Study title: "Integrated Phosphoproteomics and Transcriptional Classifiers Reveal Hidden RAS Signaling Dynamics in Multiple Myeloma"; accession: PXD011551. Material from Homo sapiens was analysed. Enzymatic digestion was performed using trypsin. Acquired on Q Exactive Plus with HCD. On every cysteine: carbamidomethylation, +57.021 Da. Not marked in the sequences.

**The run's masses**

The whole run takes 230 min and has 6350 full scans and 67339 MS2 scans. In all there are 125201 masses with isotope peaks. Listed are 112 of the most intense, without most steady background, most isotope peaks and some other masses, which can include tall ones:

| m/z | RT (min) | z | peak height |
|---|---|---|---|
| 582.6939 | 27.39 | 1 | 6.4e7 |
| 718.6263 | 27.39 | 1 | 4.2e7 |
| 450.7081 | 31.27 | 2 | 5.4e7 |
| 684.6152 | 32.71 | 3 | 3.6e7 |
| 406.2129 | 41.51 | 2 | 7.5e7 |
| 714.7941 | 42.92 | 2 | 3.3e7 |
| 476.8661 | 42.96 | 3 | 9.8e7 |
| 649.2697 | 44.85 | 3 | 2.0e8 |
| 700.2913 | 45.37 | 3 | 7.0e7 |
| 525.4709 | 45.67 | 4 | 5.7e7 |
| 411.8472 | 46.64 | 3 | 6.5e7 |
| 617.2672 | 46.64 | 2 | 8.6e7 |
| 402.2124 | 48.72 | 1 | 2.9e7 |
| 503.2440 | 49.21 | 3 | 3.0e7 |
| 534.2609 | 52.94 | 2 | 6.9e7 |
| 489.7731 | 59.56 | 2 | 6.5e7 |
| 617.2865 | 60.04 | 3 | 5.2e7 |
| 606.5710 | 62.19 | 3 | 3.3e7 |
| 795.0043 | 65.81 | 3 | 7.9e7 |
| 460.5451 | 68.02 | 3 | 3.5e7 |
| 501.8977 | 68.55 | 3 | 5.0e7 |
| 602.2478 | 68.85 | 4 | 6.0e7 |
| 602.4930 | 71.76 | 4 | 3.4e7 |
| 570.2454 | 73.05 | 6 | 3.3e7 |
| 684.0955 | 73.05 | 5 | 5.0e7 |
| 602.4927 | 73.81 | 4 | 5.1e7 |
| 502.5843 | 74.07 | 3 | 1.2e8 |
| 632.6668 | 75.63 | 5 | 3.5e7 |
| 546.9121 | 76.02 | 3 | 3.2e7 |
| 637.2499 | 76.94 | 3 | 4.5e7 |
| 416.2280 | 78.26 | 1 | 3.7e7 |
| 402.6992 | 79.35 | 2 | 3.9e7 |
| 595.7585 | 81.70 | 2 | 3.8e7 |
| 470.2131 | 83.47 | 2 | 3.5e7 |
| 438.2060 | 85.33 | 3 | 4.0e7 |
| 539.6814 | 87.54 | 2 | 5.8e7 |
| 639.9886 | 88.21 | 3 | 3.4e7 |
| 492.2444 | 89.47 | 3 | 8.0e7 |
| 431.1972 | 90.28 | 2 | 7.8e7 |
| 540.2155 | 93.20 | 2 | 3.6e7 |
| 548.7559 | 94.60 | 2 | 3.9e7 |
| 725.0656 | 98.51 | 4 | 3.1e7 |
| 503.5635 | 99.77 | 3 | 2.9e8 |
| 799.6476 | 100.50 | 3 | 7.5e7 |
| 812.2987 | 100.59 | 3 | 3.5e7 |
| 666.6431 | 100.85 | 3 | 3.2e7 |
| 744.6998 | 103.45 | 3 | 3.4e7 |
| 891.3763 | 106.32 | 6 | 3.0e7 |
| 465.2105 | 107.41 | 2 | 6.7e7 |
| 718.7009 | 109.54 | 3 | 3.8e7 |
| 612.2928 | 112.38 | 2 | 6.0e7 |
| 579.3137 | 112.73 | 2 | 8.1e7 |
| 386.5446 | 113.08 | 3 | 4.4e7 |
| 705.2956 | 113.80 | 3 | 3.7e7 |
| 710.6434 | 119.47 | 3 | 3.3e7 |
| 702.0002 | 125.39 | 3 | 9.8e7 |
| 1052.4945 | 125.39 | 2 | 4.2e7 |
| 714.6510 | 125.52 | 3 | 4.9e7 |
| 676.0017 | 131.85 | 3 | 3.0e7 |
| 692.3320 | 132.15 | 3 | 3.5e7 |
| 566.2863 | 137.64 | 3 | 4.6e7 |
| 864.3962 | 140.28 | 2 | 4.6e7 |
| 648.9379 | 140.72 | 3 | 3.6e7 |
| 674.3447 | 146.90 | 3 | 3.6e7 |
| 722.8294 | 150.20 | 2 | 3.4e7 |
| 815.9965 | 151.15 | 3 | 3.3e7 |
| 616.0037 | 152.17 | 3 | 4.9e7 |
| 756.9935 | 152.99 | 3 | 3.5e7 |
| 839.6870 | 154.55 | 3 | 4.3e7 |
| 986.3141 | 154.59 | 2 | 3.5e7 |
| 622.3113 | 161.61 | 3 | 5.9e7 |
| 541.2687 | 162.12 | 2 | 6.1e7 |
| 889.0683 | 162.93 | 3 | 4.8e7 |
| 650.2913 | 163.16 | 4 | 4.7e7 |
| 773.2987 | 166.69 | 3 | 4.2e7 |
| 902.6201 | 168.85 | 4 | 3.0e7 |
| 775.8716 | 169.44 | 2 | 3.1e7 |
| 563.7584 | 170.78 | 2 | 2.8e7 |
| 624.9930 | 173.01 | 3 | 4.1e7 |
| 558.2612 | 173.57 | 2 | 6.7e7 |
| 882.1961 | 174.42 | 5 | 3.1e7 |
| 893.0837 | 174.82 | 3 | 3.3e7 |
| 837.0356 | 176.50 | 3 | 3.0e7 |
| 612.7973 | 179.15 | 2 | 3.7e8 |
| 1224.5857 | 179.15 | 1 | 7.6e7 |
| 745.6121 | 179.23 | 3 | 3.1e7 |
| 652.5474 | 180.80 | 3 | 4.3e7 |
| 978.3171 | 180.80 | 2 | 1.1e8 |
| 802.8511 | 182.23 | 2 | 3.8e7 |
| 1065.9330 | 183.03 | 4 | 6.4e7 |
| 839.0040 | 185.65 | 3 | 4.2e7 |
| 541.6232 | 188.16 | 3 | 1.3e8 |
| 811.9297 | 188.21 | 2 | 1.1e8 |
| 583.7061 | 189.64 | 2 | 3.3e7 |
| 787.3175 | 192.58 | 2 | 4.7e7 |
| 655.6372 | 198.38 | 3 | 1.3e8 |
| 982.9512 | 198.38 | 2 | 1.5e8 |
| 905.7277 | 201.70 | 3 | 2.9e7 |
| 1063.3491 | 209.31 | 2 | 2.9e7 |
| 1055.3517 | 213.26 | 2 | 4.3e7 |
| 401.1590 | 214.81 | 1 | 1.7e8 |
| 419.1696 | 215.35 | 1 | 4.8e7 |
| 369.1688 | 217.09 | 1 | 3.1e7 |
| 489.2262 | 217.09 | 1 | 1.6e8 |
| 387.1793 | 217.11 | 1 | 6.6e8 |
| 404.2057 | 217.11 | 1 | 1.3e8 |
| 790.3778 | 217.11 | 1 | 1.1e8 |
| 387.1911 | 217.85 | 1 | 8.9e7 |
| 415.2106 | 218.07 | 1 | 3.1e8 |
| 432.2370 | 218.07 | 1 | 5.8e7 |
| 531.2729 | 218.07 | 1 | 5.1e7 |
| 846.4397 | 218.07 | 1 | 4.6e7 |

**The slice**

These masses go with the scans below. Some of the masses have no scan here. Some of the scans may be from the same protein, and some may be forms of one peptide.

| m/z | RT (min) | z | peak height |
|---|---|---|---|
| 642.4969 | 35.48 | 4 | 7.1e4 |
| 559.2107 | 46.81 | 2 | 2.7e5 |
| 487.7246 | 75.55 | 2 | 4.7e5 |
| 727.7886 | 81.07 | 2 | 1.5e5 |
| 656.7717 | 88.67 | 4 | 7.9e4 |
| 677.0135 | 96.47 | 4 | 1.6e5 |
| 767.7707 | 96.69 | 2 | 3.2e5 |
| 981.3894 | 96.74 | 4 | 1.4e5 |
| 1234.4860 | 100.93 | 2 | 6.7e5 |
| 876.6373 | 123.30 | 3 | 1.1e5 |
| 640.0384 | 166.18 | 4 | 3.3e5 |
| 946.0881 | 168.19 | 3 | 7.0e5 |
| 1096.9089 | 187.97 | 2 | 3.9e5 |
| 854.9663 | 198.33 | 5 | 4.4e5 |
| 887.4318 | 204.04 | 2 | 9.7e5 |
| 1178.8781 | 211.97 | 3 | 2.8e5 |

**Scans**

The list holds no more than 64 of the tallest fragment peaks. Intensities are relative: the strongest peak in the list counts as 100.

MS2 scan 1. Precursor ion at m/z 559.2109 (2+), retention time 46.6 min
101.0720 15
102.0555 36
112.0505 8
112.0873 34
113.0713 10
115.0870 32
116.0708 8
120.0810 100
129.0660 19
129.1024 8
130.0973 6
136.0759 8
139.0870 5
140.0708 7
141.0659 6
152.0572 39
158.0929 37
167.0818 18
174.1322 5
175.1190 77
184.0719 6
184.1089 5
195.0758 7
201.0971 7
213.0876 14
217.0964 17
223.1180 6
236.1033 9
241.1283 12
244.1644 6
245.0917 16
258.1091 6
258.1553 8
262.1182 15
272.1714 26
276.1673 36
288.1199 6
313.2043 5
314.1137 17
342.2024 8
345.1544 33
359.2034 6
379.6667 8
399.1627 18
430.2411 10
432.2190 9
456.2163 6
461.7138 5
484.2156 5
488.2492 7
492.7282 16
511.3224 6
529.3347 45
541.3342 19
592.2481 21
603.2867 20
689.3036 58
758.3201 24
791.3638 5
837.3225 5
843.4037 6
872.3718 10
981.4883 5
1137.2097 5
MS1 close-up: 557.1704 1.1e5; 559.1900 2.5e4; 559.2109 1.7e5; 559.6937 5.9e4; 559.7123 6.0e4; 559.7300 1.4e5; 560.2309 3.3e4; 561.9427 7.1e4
Candidate peptides:
1. FNS(+79.97)PCQER, 0.99
Ions assigned: immonium Q 101.0720, immonium E 102.0555, immonium R-17 112.0873, immonium F 120.0810, y1-17 158.0929, y1 175.1190, b2-17 245.0917, b2 262.1182, y5(2+) 345.1544, y6-98(2+) 379.6667, y3 432.2190, y4 592.2481, y5 689.3036, y6-98 758.3201, y7-98 872.3718

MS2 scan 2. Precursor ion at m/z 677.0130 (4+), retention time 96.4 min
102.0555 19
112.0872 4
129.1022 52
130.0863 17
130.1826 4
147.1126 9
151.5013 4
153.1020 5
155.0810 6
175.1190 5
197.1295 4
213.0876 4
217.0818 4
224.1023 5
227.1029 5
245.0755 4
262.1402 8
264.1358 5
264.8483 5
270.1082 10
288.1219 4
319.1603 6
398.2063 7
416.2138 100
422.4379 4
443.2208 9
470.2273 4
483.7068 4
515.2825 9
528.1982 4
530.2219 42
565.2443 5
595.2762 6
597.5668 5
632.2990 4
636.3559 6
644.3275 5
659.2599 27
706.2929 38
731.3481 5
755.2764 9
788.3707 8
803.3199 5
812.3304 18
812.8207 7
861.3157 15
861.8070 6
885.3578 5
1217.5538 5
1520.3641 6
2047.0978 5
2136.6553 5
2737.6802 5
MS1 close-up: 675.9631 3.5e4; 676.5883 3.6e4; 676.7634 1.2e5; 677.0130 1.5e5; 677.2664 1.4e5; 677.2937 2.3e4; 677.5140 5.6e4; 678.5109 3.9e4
Candidate peptides:
1. REEDEPEERS(+79.97)GDET(+79.97)PGSEVPGDK with an M+1 precursor, 0.99
Ions assigned: immonium E 102.0555, immonium R-17 112.0872, y1-18 129.1022, y1-17 130.0863, y1 147.1126, internal PG 155.0810, internal VP 197.1295, internal SE 217.0818, internal EP 227.1029, internal ED 245.0755, y2 262.1402, internal PGD 270.1082, y3 319.1603, y4-18 398.2063, y4 416.2138, y9(2+) 443.2208, internal PGSEV 470.2273, y5 515.2825, b4 530.2219, y6 644.3275, b5 659.2599, b12-98(2+) 706.2929, y7 731.3481, b12(2+) 755.2764, y8 788.3707, b14-98(2+) 861.3157, b7 885.3578

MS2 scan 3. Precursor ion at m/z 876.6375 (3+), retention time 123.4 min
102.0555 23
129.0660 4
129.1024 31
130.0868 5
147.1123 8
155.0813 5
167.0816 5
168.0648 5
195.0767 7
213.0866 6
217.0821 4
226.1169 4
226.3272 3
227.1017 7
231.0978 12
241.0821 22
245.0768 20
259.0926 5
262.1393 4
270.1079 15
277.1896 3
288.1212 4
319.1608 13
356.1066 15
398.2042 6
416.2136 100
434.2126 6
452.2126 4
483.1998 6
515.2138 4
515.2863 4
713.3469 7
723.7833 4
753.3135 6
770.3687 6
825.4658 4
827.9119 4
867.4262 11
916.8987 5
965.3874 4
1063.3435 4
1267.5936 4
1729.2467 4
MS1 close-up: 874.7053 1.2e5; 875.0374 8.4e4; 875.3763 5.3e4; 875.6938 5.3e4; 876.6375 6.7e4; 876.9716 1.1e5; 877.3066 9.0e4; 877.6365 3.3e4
Candidate peptides:
1. EEDEPEERS(+79.97)GDET(+79.97)PGS(+79.97)EVPGDK, 0.70
Ions assigned: a1 102.0555, y1-18 129.1024, y1-17 130.0868, y1 147.1123, internal PG 155.0813, internal ED-28 217.0821, internal EP 227.1017, a2 231.0978, b2-18 241.0821, internal ED 245.0768, b2 259.0926, y2 262.1393, internal PGD 270.1079, y3 319.1608, b3-18 356.1066, y4-18 398.2042, y4 416.2136, y9-98(2+) 434.2126, y9(2+) 483.1998, y5 515.2863, y7-98 713.3469, y8-98 770.3687, y9-98 867.4262, y9 965.3874

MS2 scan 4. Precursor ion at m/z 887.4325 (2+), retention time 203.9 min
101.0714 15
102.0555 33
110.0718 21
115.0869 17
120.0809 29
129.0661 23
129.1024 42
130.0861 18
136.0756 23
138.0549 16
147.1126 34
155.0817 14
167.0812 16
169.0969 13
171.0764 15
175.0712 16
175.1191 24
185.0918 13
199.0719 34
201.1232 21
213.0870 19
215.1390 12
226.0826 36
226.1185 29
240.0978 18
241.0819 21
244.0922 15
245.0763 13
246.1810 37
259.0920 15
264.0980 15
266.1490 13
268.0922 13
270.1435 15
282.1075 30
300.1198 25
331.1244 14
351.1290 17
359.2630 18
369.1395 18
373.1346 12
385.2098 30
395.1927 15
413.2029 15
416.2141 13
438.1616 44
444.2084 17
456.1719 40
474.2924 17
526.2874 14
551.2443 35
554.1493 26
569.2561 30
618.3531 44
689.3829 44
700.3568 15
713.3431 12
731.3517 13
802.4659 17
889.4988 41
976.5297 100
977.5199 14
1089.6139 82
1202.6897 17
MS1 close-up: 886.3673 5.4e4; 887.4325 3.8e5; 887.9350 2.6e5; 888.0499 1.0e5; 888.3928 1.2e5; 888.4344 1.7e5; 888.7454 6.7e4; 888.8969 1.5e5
Candidate peptides:
1. SSS(+79.97)ETILSSLAGSDIVK, 0.80
2. SSSET(+79.97)ILSSLAGSDIVK, 0.05
3. SS(+79.97)SETILSSLAGSDIVK, 0.05
4. S(+79.97)SSETILSSLAGSDIVK, 0.05
The fragments leave the site open.
Ions assigned (top candidate): immonium E 102.0555, y1-18 129.1024, y1-17 130.0861, y1 147.1126, b2 175.0712, b3-98 244.0922, y2 246.1810, internal AGSD 331.1244, y3 359.2630, b4-98 373.1346, y4 474.2924, b5-18 554.1493, y7 689.3829, b7-98 700.3568, y8 802.4659, y9 889.4988, y10 976.5297, y11 1089.6139, y12 1202.6897

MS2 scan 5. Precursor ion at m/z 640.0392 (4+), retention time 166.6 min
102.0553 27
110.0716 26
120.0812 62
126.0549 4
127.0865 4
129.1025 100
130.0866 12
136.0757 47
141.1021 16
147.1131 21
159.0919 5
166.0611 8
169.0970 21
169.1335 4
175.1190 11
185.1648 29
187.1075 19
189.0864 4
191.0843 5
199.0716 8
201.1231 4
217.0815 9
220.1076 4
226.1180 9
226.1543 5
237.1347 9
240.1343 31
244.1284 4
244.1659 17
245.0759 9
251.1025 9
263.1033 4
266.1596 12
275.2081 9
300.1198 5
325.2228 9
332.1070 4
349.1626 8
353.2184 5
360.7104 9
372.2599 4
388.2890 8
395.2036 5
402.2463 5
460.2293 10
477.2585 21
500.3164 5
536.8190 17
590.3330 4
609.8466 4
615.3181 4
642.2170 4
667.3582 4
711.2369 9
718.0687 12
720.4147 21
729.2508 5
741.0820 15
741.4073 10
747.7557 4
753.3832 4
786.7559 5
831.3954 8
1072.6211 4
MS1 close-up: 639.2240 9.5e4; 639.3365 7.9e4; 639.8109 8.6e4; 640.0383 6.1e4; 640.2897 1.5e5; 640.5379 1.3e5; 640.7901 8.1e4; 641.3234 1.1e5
Candidate peptides:
1. VPSY(+79.97)DSFDSEDYPAALPNHKPK, 0.50
2. VPS(+79.97)YDSFDSEDYPAALPNHKPK, 0.35
The fragments leave the site open.
Ions assigned (top candidate): immonium E 102.0553, immonium H 110.0716, immonium F 120.0812, y1-18 129.1025, y1-17 130.0866, immonium Y 136.0757, y1 147.1131, a2 169.1335, y2-18 226.1543, internal PAA 240.1343, y2 244.1659, internal DSE 332.1070, internal PNH 349.1626, internal PAAL 353.2184, y6(2+) 360.7104, y3 372.2599, internal PNHK 477.2585, y10(2+) 536.8190, b5 642.2170, b6-18 711.2369, y6 720.4147, b6 729.2508, y10 1072.6211

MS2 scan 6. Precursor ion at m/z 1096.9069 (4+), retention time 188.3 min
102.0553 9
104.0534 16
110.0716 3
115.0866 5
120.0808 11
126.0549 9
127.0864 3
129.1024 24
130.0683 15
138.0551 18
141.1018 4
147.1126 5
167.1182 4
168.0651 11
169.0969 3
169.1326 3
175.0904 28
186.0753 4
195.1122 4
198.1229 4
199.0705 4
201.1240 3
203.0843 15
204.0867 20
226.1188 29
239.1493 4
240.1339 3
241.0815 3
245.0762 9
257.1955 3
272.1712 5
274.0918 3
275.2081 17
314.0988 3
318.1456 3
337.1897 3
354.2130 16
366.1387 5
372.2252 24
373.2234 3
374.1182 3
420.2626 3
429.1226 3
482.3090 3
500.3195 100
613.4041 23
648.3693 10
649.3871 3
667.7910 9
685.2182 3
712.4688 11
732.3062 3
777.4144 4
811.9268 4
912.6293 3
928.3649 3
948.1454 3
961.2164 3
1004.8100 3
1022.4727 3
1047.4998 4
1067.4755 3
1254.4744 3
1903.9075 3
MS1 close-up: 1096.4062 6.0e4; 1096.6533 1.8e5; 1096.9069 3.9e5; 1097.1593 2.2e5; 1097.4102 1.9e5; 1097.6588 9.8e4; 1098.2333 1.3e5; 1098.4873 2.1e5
Candidate peptides: unidentified

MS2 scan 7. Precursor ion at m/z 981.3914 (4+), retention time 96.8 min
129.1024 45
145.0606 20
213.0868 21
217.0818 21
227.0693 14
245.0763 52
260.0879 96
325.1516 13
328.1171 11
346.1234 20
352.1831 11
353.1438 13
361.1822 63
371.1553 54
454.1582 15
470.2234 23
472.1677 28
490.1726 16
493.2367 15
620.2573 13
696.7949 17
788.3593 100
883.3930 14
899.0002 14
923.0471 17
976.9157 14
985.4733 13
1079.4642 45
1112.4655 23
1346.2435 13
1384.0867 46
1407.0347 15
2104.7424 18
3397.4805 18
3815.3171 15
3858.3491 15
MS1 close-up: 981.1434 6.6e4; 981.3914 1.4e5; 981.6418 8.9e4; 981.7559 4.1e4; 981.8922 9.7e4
Candidate peptides:
1. SGDETPGS(+79.97)EVPGDKAAEEQGDDQDSEKS(+79.97)KPAGSDGER with an M+1 precursor, 0.35
2. SGDETPGSEVPGDKAAEEQGDDQDS(+79.97)EKS(+79.97)KPAGSDGER with an M+1 precursor, 0.15
3. SGDET(+79.97)PGSEVPGDKAAEEQGDDQDSEKS(+79.97)KPAGSDGER with an M+1 precursor, 0.05
The fragments leave the site open.
Ions assigned (top candidate): b2 145.0606, internal SE 217.0818, internal DE 245.0763, b3 260.0879, internal DET 346.1234, y3 361.1822, b5-18 472.1677, b5 490.1726, y10-98(2+) 493.2367, y6 620.2573, y8 788.3593, y10-98 985.4733, y31(3+) 1112.4655

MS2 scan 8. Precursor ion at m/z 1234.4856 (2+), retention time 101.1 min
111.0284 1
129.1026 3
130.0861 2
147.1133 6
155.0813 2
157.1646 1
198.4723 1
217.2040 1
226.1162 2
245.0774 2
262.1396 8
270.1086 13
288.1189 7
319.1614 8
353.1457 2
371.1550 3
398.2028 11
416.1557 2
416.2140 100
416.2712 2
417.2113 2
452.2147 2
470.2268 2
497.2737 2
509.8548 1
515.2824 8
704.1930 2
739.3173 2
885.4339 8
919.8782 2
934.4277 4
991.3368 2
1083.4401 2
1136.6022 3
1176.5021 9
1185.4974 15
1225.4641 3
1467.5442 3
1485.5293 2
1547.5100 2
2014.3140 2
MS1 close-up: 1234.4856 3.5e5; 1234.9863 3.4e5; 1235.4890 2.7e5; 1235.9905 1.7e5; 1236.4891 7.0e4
Candidate peptides:
1. EEDEPEERSGDET(+79.97)PGSEVPGDK, 0.55
2. EEDEPEERS(+79.97)GDETPGSEVPGDK, 0.30
The fragments leave the site open.
Ions assigned (top candidate): y1-18 129.1026, y1-17 130.0861, y1 147.1133, internal PG 155.0813, internal ED 245.0774, y2 262.1396, internal PGD 270.1086, y3 319.1614, internal PGSE 371.1550, y4-18 398.2028, y4 416.2140, internal PGSEV 470.2268, y5-18 497.2737, y5 515.2824, y9 885.4339, y18-98(2+) 934.4277, precursor-98(2+) 1185.4974

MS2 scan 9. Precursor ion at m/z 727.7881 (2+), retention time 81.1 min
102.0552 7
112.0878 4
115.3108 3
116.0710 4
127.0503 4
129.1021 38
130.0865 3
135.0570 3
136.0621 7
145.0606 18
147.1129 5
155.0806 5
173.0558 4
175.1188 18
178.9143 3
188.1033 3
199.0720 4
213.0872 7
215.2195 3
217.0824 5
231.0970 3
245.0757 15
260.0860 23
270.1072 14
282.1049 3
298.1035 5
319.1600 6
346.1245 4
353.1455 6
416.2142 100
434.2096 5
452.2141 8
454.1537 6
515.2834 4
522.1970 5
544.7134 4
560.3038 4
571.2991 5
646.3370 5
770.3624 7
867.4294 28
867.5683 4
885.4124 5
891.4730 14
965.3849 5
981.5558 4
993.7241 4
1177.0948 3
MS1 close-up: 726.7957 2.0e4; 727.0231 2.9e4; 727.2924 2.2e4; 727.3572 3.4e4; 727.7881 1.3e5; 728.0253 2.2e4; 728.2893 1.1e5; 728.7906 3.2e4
Candidate peptides:
1. SGDETPGS(+79.97)EVPGDK, 0.99
Ions assigned: immonium E 102.0552, b2-18 127.0503, y1-18 129.1021, y1-17 130.0865, b2 145.0606, y1 147.1129, internal PG 155.0806, internal GD 173.0558, internal ET-18 213.0872, internal DE-28 217.0824, internal ET 231.0970, internal DE 245.0757, b3 260.0860, internal PGD 270.1072, y3 319.1600, internal DET 346.1245, y4 416.2142, y9-98(2+) 434.2096, y5 515.2834, y8-98 770.3624, y9-98 867.4294, y9 965.3849

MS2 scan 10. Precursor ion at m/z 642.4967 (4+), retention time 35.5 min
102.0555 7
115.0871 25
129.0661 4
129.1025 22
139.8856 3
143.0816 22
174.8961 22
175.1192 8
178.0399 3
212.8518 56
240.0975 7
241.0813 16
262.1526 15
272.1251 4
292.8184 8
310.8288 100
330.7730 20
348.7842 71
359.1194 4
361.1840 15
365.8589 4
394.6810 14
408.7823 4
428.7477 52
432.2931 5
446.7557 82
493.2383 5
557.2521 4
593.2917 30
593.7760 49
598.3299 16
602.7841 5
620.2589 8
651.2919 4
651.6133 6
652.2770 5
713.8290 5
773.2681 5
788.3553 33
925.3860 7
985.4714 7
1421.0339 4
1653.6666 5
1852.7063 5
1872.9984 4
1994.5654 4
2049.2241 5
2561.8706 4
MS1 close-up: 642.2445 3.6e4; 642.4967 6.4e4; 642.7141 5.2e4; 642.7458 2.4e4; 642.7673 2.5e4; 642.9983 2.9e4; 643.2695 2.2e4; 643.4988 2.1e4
Candidate peptides:
1. AAEEQGDDQDS(+79.97)EKS(+79.97)KPAGSDGER with an M+1 precursor, 0.90
Ions assigned: immonium E 102.0555, a2 115.0871, b2 143.0816, y1 175.1192, b3 272.1251, y3 361.1840, y8(2+) 394.6810, y10-98(2+) 493.2383, y6 620.2589, y8 788.3553, y10-98 985.4714

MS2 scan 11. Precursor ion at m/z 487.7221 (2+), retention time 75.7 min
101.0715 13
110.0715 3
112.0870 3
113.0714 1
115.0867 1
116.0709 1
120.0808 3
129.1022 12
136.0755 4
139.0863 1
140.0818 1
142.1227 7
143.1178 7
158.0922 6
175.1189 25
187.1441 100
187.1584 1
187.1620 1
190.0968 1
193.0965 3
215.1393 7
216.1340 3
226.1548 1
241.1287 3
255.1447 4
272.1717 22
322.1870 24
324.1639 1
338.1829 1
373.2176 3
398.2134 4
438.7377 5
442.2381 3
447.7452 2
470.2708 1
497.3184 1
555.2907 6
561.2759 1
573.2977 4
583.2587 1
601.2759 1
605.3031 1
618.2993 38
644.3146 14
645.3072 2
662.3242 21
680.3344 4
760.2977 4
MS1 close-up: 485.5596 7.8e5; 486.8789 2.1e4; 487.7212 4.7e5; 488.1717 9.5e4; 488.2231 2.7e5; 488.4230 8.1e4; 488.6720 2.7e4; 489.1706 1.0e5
Candidate peptides:
1. TIGYTS(+79.97)PR, 0.75
2. TIGYT(+79.97)SPR, 0.20
The fragments leave the site open.
Ions assigned (top candidate): immonium R-17 112.0870, immonium Y 136.0755, y1-17 158.0922, y1 175.1189, a2 187.1441, b2 215.1393, y2-17 255.1447, y2 272.1717, precursor-98(2+) 438.7377, y4-98 442.2381, b6-98 605.3031, y6-98 662.3242, y6 760.2977

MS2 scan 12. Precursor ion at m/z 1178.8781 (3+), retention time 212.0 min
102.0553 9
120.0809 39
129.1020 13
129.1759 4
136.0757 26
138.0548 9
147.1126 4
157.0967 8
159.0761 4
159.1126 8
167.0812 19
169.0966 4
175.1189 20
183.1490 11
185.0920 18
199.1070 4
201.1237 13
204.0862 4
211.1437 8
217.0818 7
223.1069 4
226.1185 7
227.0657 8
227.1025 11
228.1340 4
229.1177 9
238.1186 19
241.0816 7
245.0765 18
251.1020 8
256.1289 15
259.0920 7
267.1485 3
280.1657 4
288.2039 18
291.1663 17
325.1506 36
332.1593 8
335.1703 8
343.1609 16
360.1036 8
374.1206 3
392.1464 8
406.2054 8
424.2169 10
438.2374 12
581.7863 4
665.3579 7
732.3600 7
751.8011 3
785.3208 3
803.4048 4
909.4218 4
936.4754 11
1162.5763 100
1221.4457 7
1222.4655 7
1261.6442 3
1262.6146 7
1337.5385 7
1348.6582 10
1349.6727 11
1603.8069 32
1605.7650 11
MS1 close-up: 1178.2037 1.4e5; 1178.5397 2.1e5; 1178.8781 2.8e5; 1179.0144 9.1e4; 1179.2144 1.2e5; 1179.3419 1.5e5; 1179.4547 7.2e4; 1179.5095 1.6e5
Candidate peptides:
1. YSVEASS(+79.97)PGHGS(+79.97)PLSSLLPSASVPESMTISELR with an M+2 precursor, 0.40
2. YSVEAS(+79.97)SPGHGS(+79.97)PLSSLLPSASVPESMTISELR with an M+2 precursor, 0.15
3. YSVEAS(+79.97)S(+79.97)PGHGSPLSSLLPSASVPESMTISELR with an M+2 precursor, 0.05
4. YSVEASS(+79.97)PGHGSPLSS(+79.97)LLPSASVPESMTISELR with an M+2 precursor, 0.05
The fragments leave the site open.
Ions assigned (top candidate): immonium E 102.0553, immonium Y 136.0757, y1 175.1189, a2 223.1069, internal PSA-18 238.1186, b2 251.1020, internal PSA 256.1289, y2 288.2039, b3-18 332.1593, internal PSAS 343.1609, y10(2+) 581.7863, y8 936.4754, y10 1162.5763, b12-98 1221.4457, y11 1261.6442, y12 1348.6582, y12+i 1349.6727, y15 1603.8069

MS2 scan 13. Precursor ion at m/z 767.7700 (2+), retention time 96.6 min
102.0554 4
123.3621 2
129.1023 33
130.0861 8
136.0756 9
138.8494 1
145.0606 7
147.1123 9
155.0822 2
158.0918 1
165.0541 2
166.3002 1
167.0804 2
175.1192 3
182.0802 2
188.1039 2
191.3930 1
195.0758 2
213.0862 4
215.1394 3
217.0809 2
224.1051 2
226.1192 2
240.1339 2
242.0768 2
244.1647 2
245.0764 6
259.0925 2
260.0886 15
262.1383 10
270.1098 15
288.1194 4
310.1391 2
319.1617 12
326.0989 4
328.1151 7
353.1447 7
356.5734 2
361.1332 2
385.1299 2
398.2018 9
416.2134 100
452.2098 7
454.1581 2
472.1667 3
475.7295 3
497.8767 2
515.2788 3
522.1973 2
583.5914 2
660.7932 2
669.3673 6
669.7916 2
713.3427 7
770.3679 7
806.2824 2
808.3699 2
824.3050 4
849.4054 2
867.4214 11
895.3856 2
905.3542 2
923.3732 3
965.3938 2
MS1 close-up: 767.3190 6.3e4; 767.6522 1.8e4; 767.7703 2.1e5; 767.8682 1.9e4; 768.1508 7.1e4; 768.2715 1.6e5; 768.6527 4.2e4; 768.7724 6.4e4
Against scan 9, the neutral mass is about 79.96 Da heavier. Shared peaks include scan 9's b2, b3, y1, y3, y4, y5 and y9.
Candidate peptides:
1. SGDET(+79.97)PGS(+79.97)EVPGDK, 0.99
Ions assigned: immonium E 102.0554, y1-18 129.1023, y1-17 130.0861, b2 145.0606, y1 147.1123, internal PG 155.0822, internal DE-28 217.0809, b3-18 242.0768, internal DE 245.0764, b3 260.0886, y2 262.1383, internal PGD 270.1098, y3 319.1617, y4-18 398.2018, y4 416.2134, b5-98 472.1667, y5 515.2788, y7-98 713.3427, y8-98 770.3679, y9-98 867.4214, y9 965.3938

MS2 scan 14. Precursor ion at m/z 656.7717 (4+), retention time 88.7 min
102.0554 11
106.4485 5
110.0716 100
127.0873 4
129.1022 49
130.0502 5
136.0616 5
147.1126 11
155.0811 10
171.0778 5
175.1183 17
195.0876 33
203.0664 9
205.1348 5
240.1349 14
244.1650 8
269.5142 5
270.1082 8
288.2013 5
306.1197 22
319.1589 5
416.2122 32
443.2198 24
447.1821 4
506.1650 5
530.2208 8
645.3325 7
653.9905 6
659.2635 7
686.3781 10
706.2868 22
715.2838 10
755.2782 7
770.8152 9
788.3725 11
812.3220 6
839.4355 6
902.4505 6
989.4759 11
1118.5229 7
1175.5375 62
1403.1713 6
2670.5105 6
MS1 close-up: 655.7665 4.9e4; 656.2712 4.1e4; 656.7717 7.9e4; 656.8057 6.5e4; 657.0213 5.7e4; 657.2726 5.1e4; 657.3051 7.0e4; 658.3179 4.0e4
Relative to scan 13, this peptide measures about 1089.53 Da heavier. Shared peaks include that scan's y1, y3 and y4.
Candidate peptides:
1. REEDEPEERS(+79.97)GDETPGSEVPGDK, 0.90
Ions assigned: immonium E 102.0554, y1-18 129.1022, y1 147.1126, internal PGD 270.1082, y3 319.1589, y4 416.2122, y9(2+) 443.2198, b4 530.2208, b5 659.2635, b12-98(2+) 706.2868, b12(2+) 755.2782, b13-98(2+) 770.8152, y8 788.3725
Another precursor seems to contribute: HGESAWNLENR/2 at m/z 656.81, with y1 175.1183, b2 195.0876, y5 645.3325, y7 902.4505, y8 989.4759, y9 1118.5229, y10 1175.5375

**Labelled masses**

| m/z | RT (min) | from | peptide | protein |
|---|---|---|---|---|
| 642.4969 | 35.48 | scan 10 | AAEEQGDDQDS(+79.97)EKS(+79.97)KPAGSDGER with an M+1 precursor | HNRNPUL2 |
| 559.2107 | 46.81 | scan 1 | FNS(+79.97)PCQER | KMT2E |
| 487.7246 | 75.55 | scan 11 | TIGYTS(+79.97)PR (site uncertain) | KMT2E |
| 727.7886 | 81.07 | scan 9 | SGDETPGS(+79.97)EVPGDK | HNRNPUL2 |
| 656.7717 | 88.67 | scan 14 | REEDEPEERS(+79.97)GDETPGSEVPGDK | HNRNPUL2 |
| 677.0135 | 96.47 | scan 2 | REEDEPEERS(+79.97)GDET(+79.97)PGSEVPGDK with an M+1 precursor | HNRNPUL2 |
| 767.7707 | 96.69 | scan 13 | SGDET(+79.97)PGS(+79.97)EVPGDK | HNRNPUL2 |
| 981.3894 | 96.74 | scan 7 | SGDETPGS(+79.97)EVPGDKAAEEQGDDQDSEKS(+79.97)KPAGSDGER with an M+1 precursor (only a guess) | HNRNPUL2, if the peptide is right |
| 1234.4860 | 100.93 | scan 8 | EEDEPEERSGDET(+79.97)PGSEVPGDK (site uncertain) | HNRNPUL2 |
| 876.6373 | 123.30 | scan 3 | EEDEPEERS(+79.97)GDET(+79.97)PGS(+79.97)EVPGDK (uncertain) | HNRNPUL2, if the peptide is right |
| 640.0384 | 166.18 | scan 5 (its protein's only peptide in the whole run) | VPSY(+79.97)DSFDSEDYPAALPNHKPK (site uncertain) | ETS1 (rests on one peptide) |
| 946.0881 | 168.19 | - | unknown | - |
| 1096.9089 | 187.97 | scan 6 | unknown | - |
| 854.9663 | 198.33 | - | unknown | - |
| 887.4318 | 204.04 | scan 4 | SSS(+79.97)ETILSSLAGSDIVK (site uncertain) | CDR2 |
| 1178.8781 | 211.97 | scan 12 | YSVEASS(+79.97)PGHGS(+79.97)PLSSLLPSASVPESMTISELR with an M+2 precursor (only a guess) | SNX29, if the peptide is right |

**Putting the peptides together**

- Scans 1 and 11: 2 peptides of Inactive histone-lysine N-methyltransferase 2E (KMT2E, Q8IZD2). These scans cover residues 835-842 and 997-1004 of its 1858 residues.
- Scans 2, 8, 9, 10, 13 and 14: 4 peptides of Heterogeneous nuclear ribonucleoprotein U-like protein 2 (HNRNPUL2, Q1KMD3). These scans cover residues 152-197 of its 747 residues. Scans 3 and 7 may belong here too.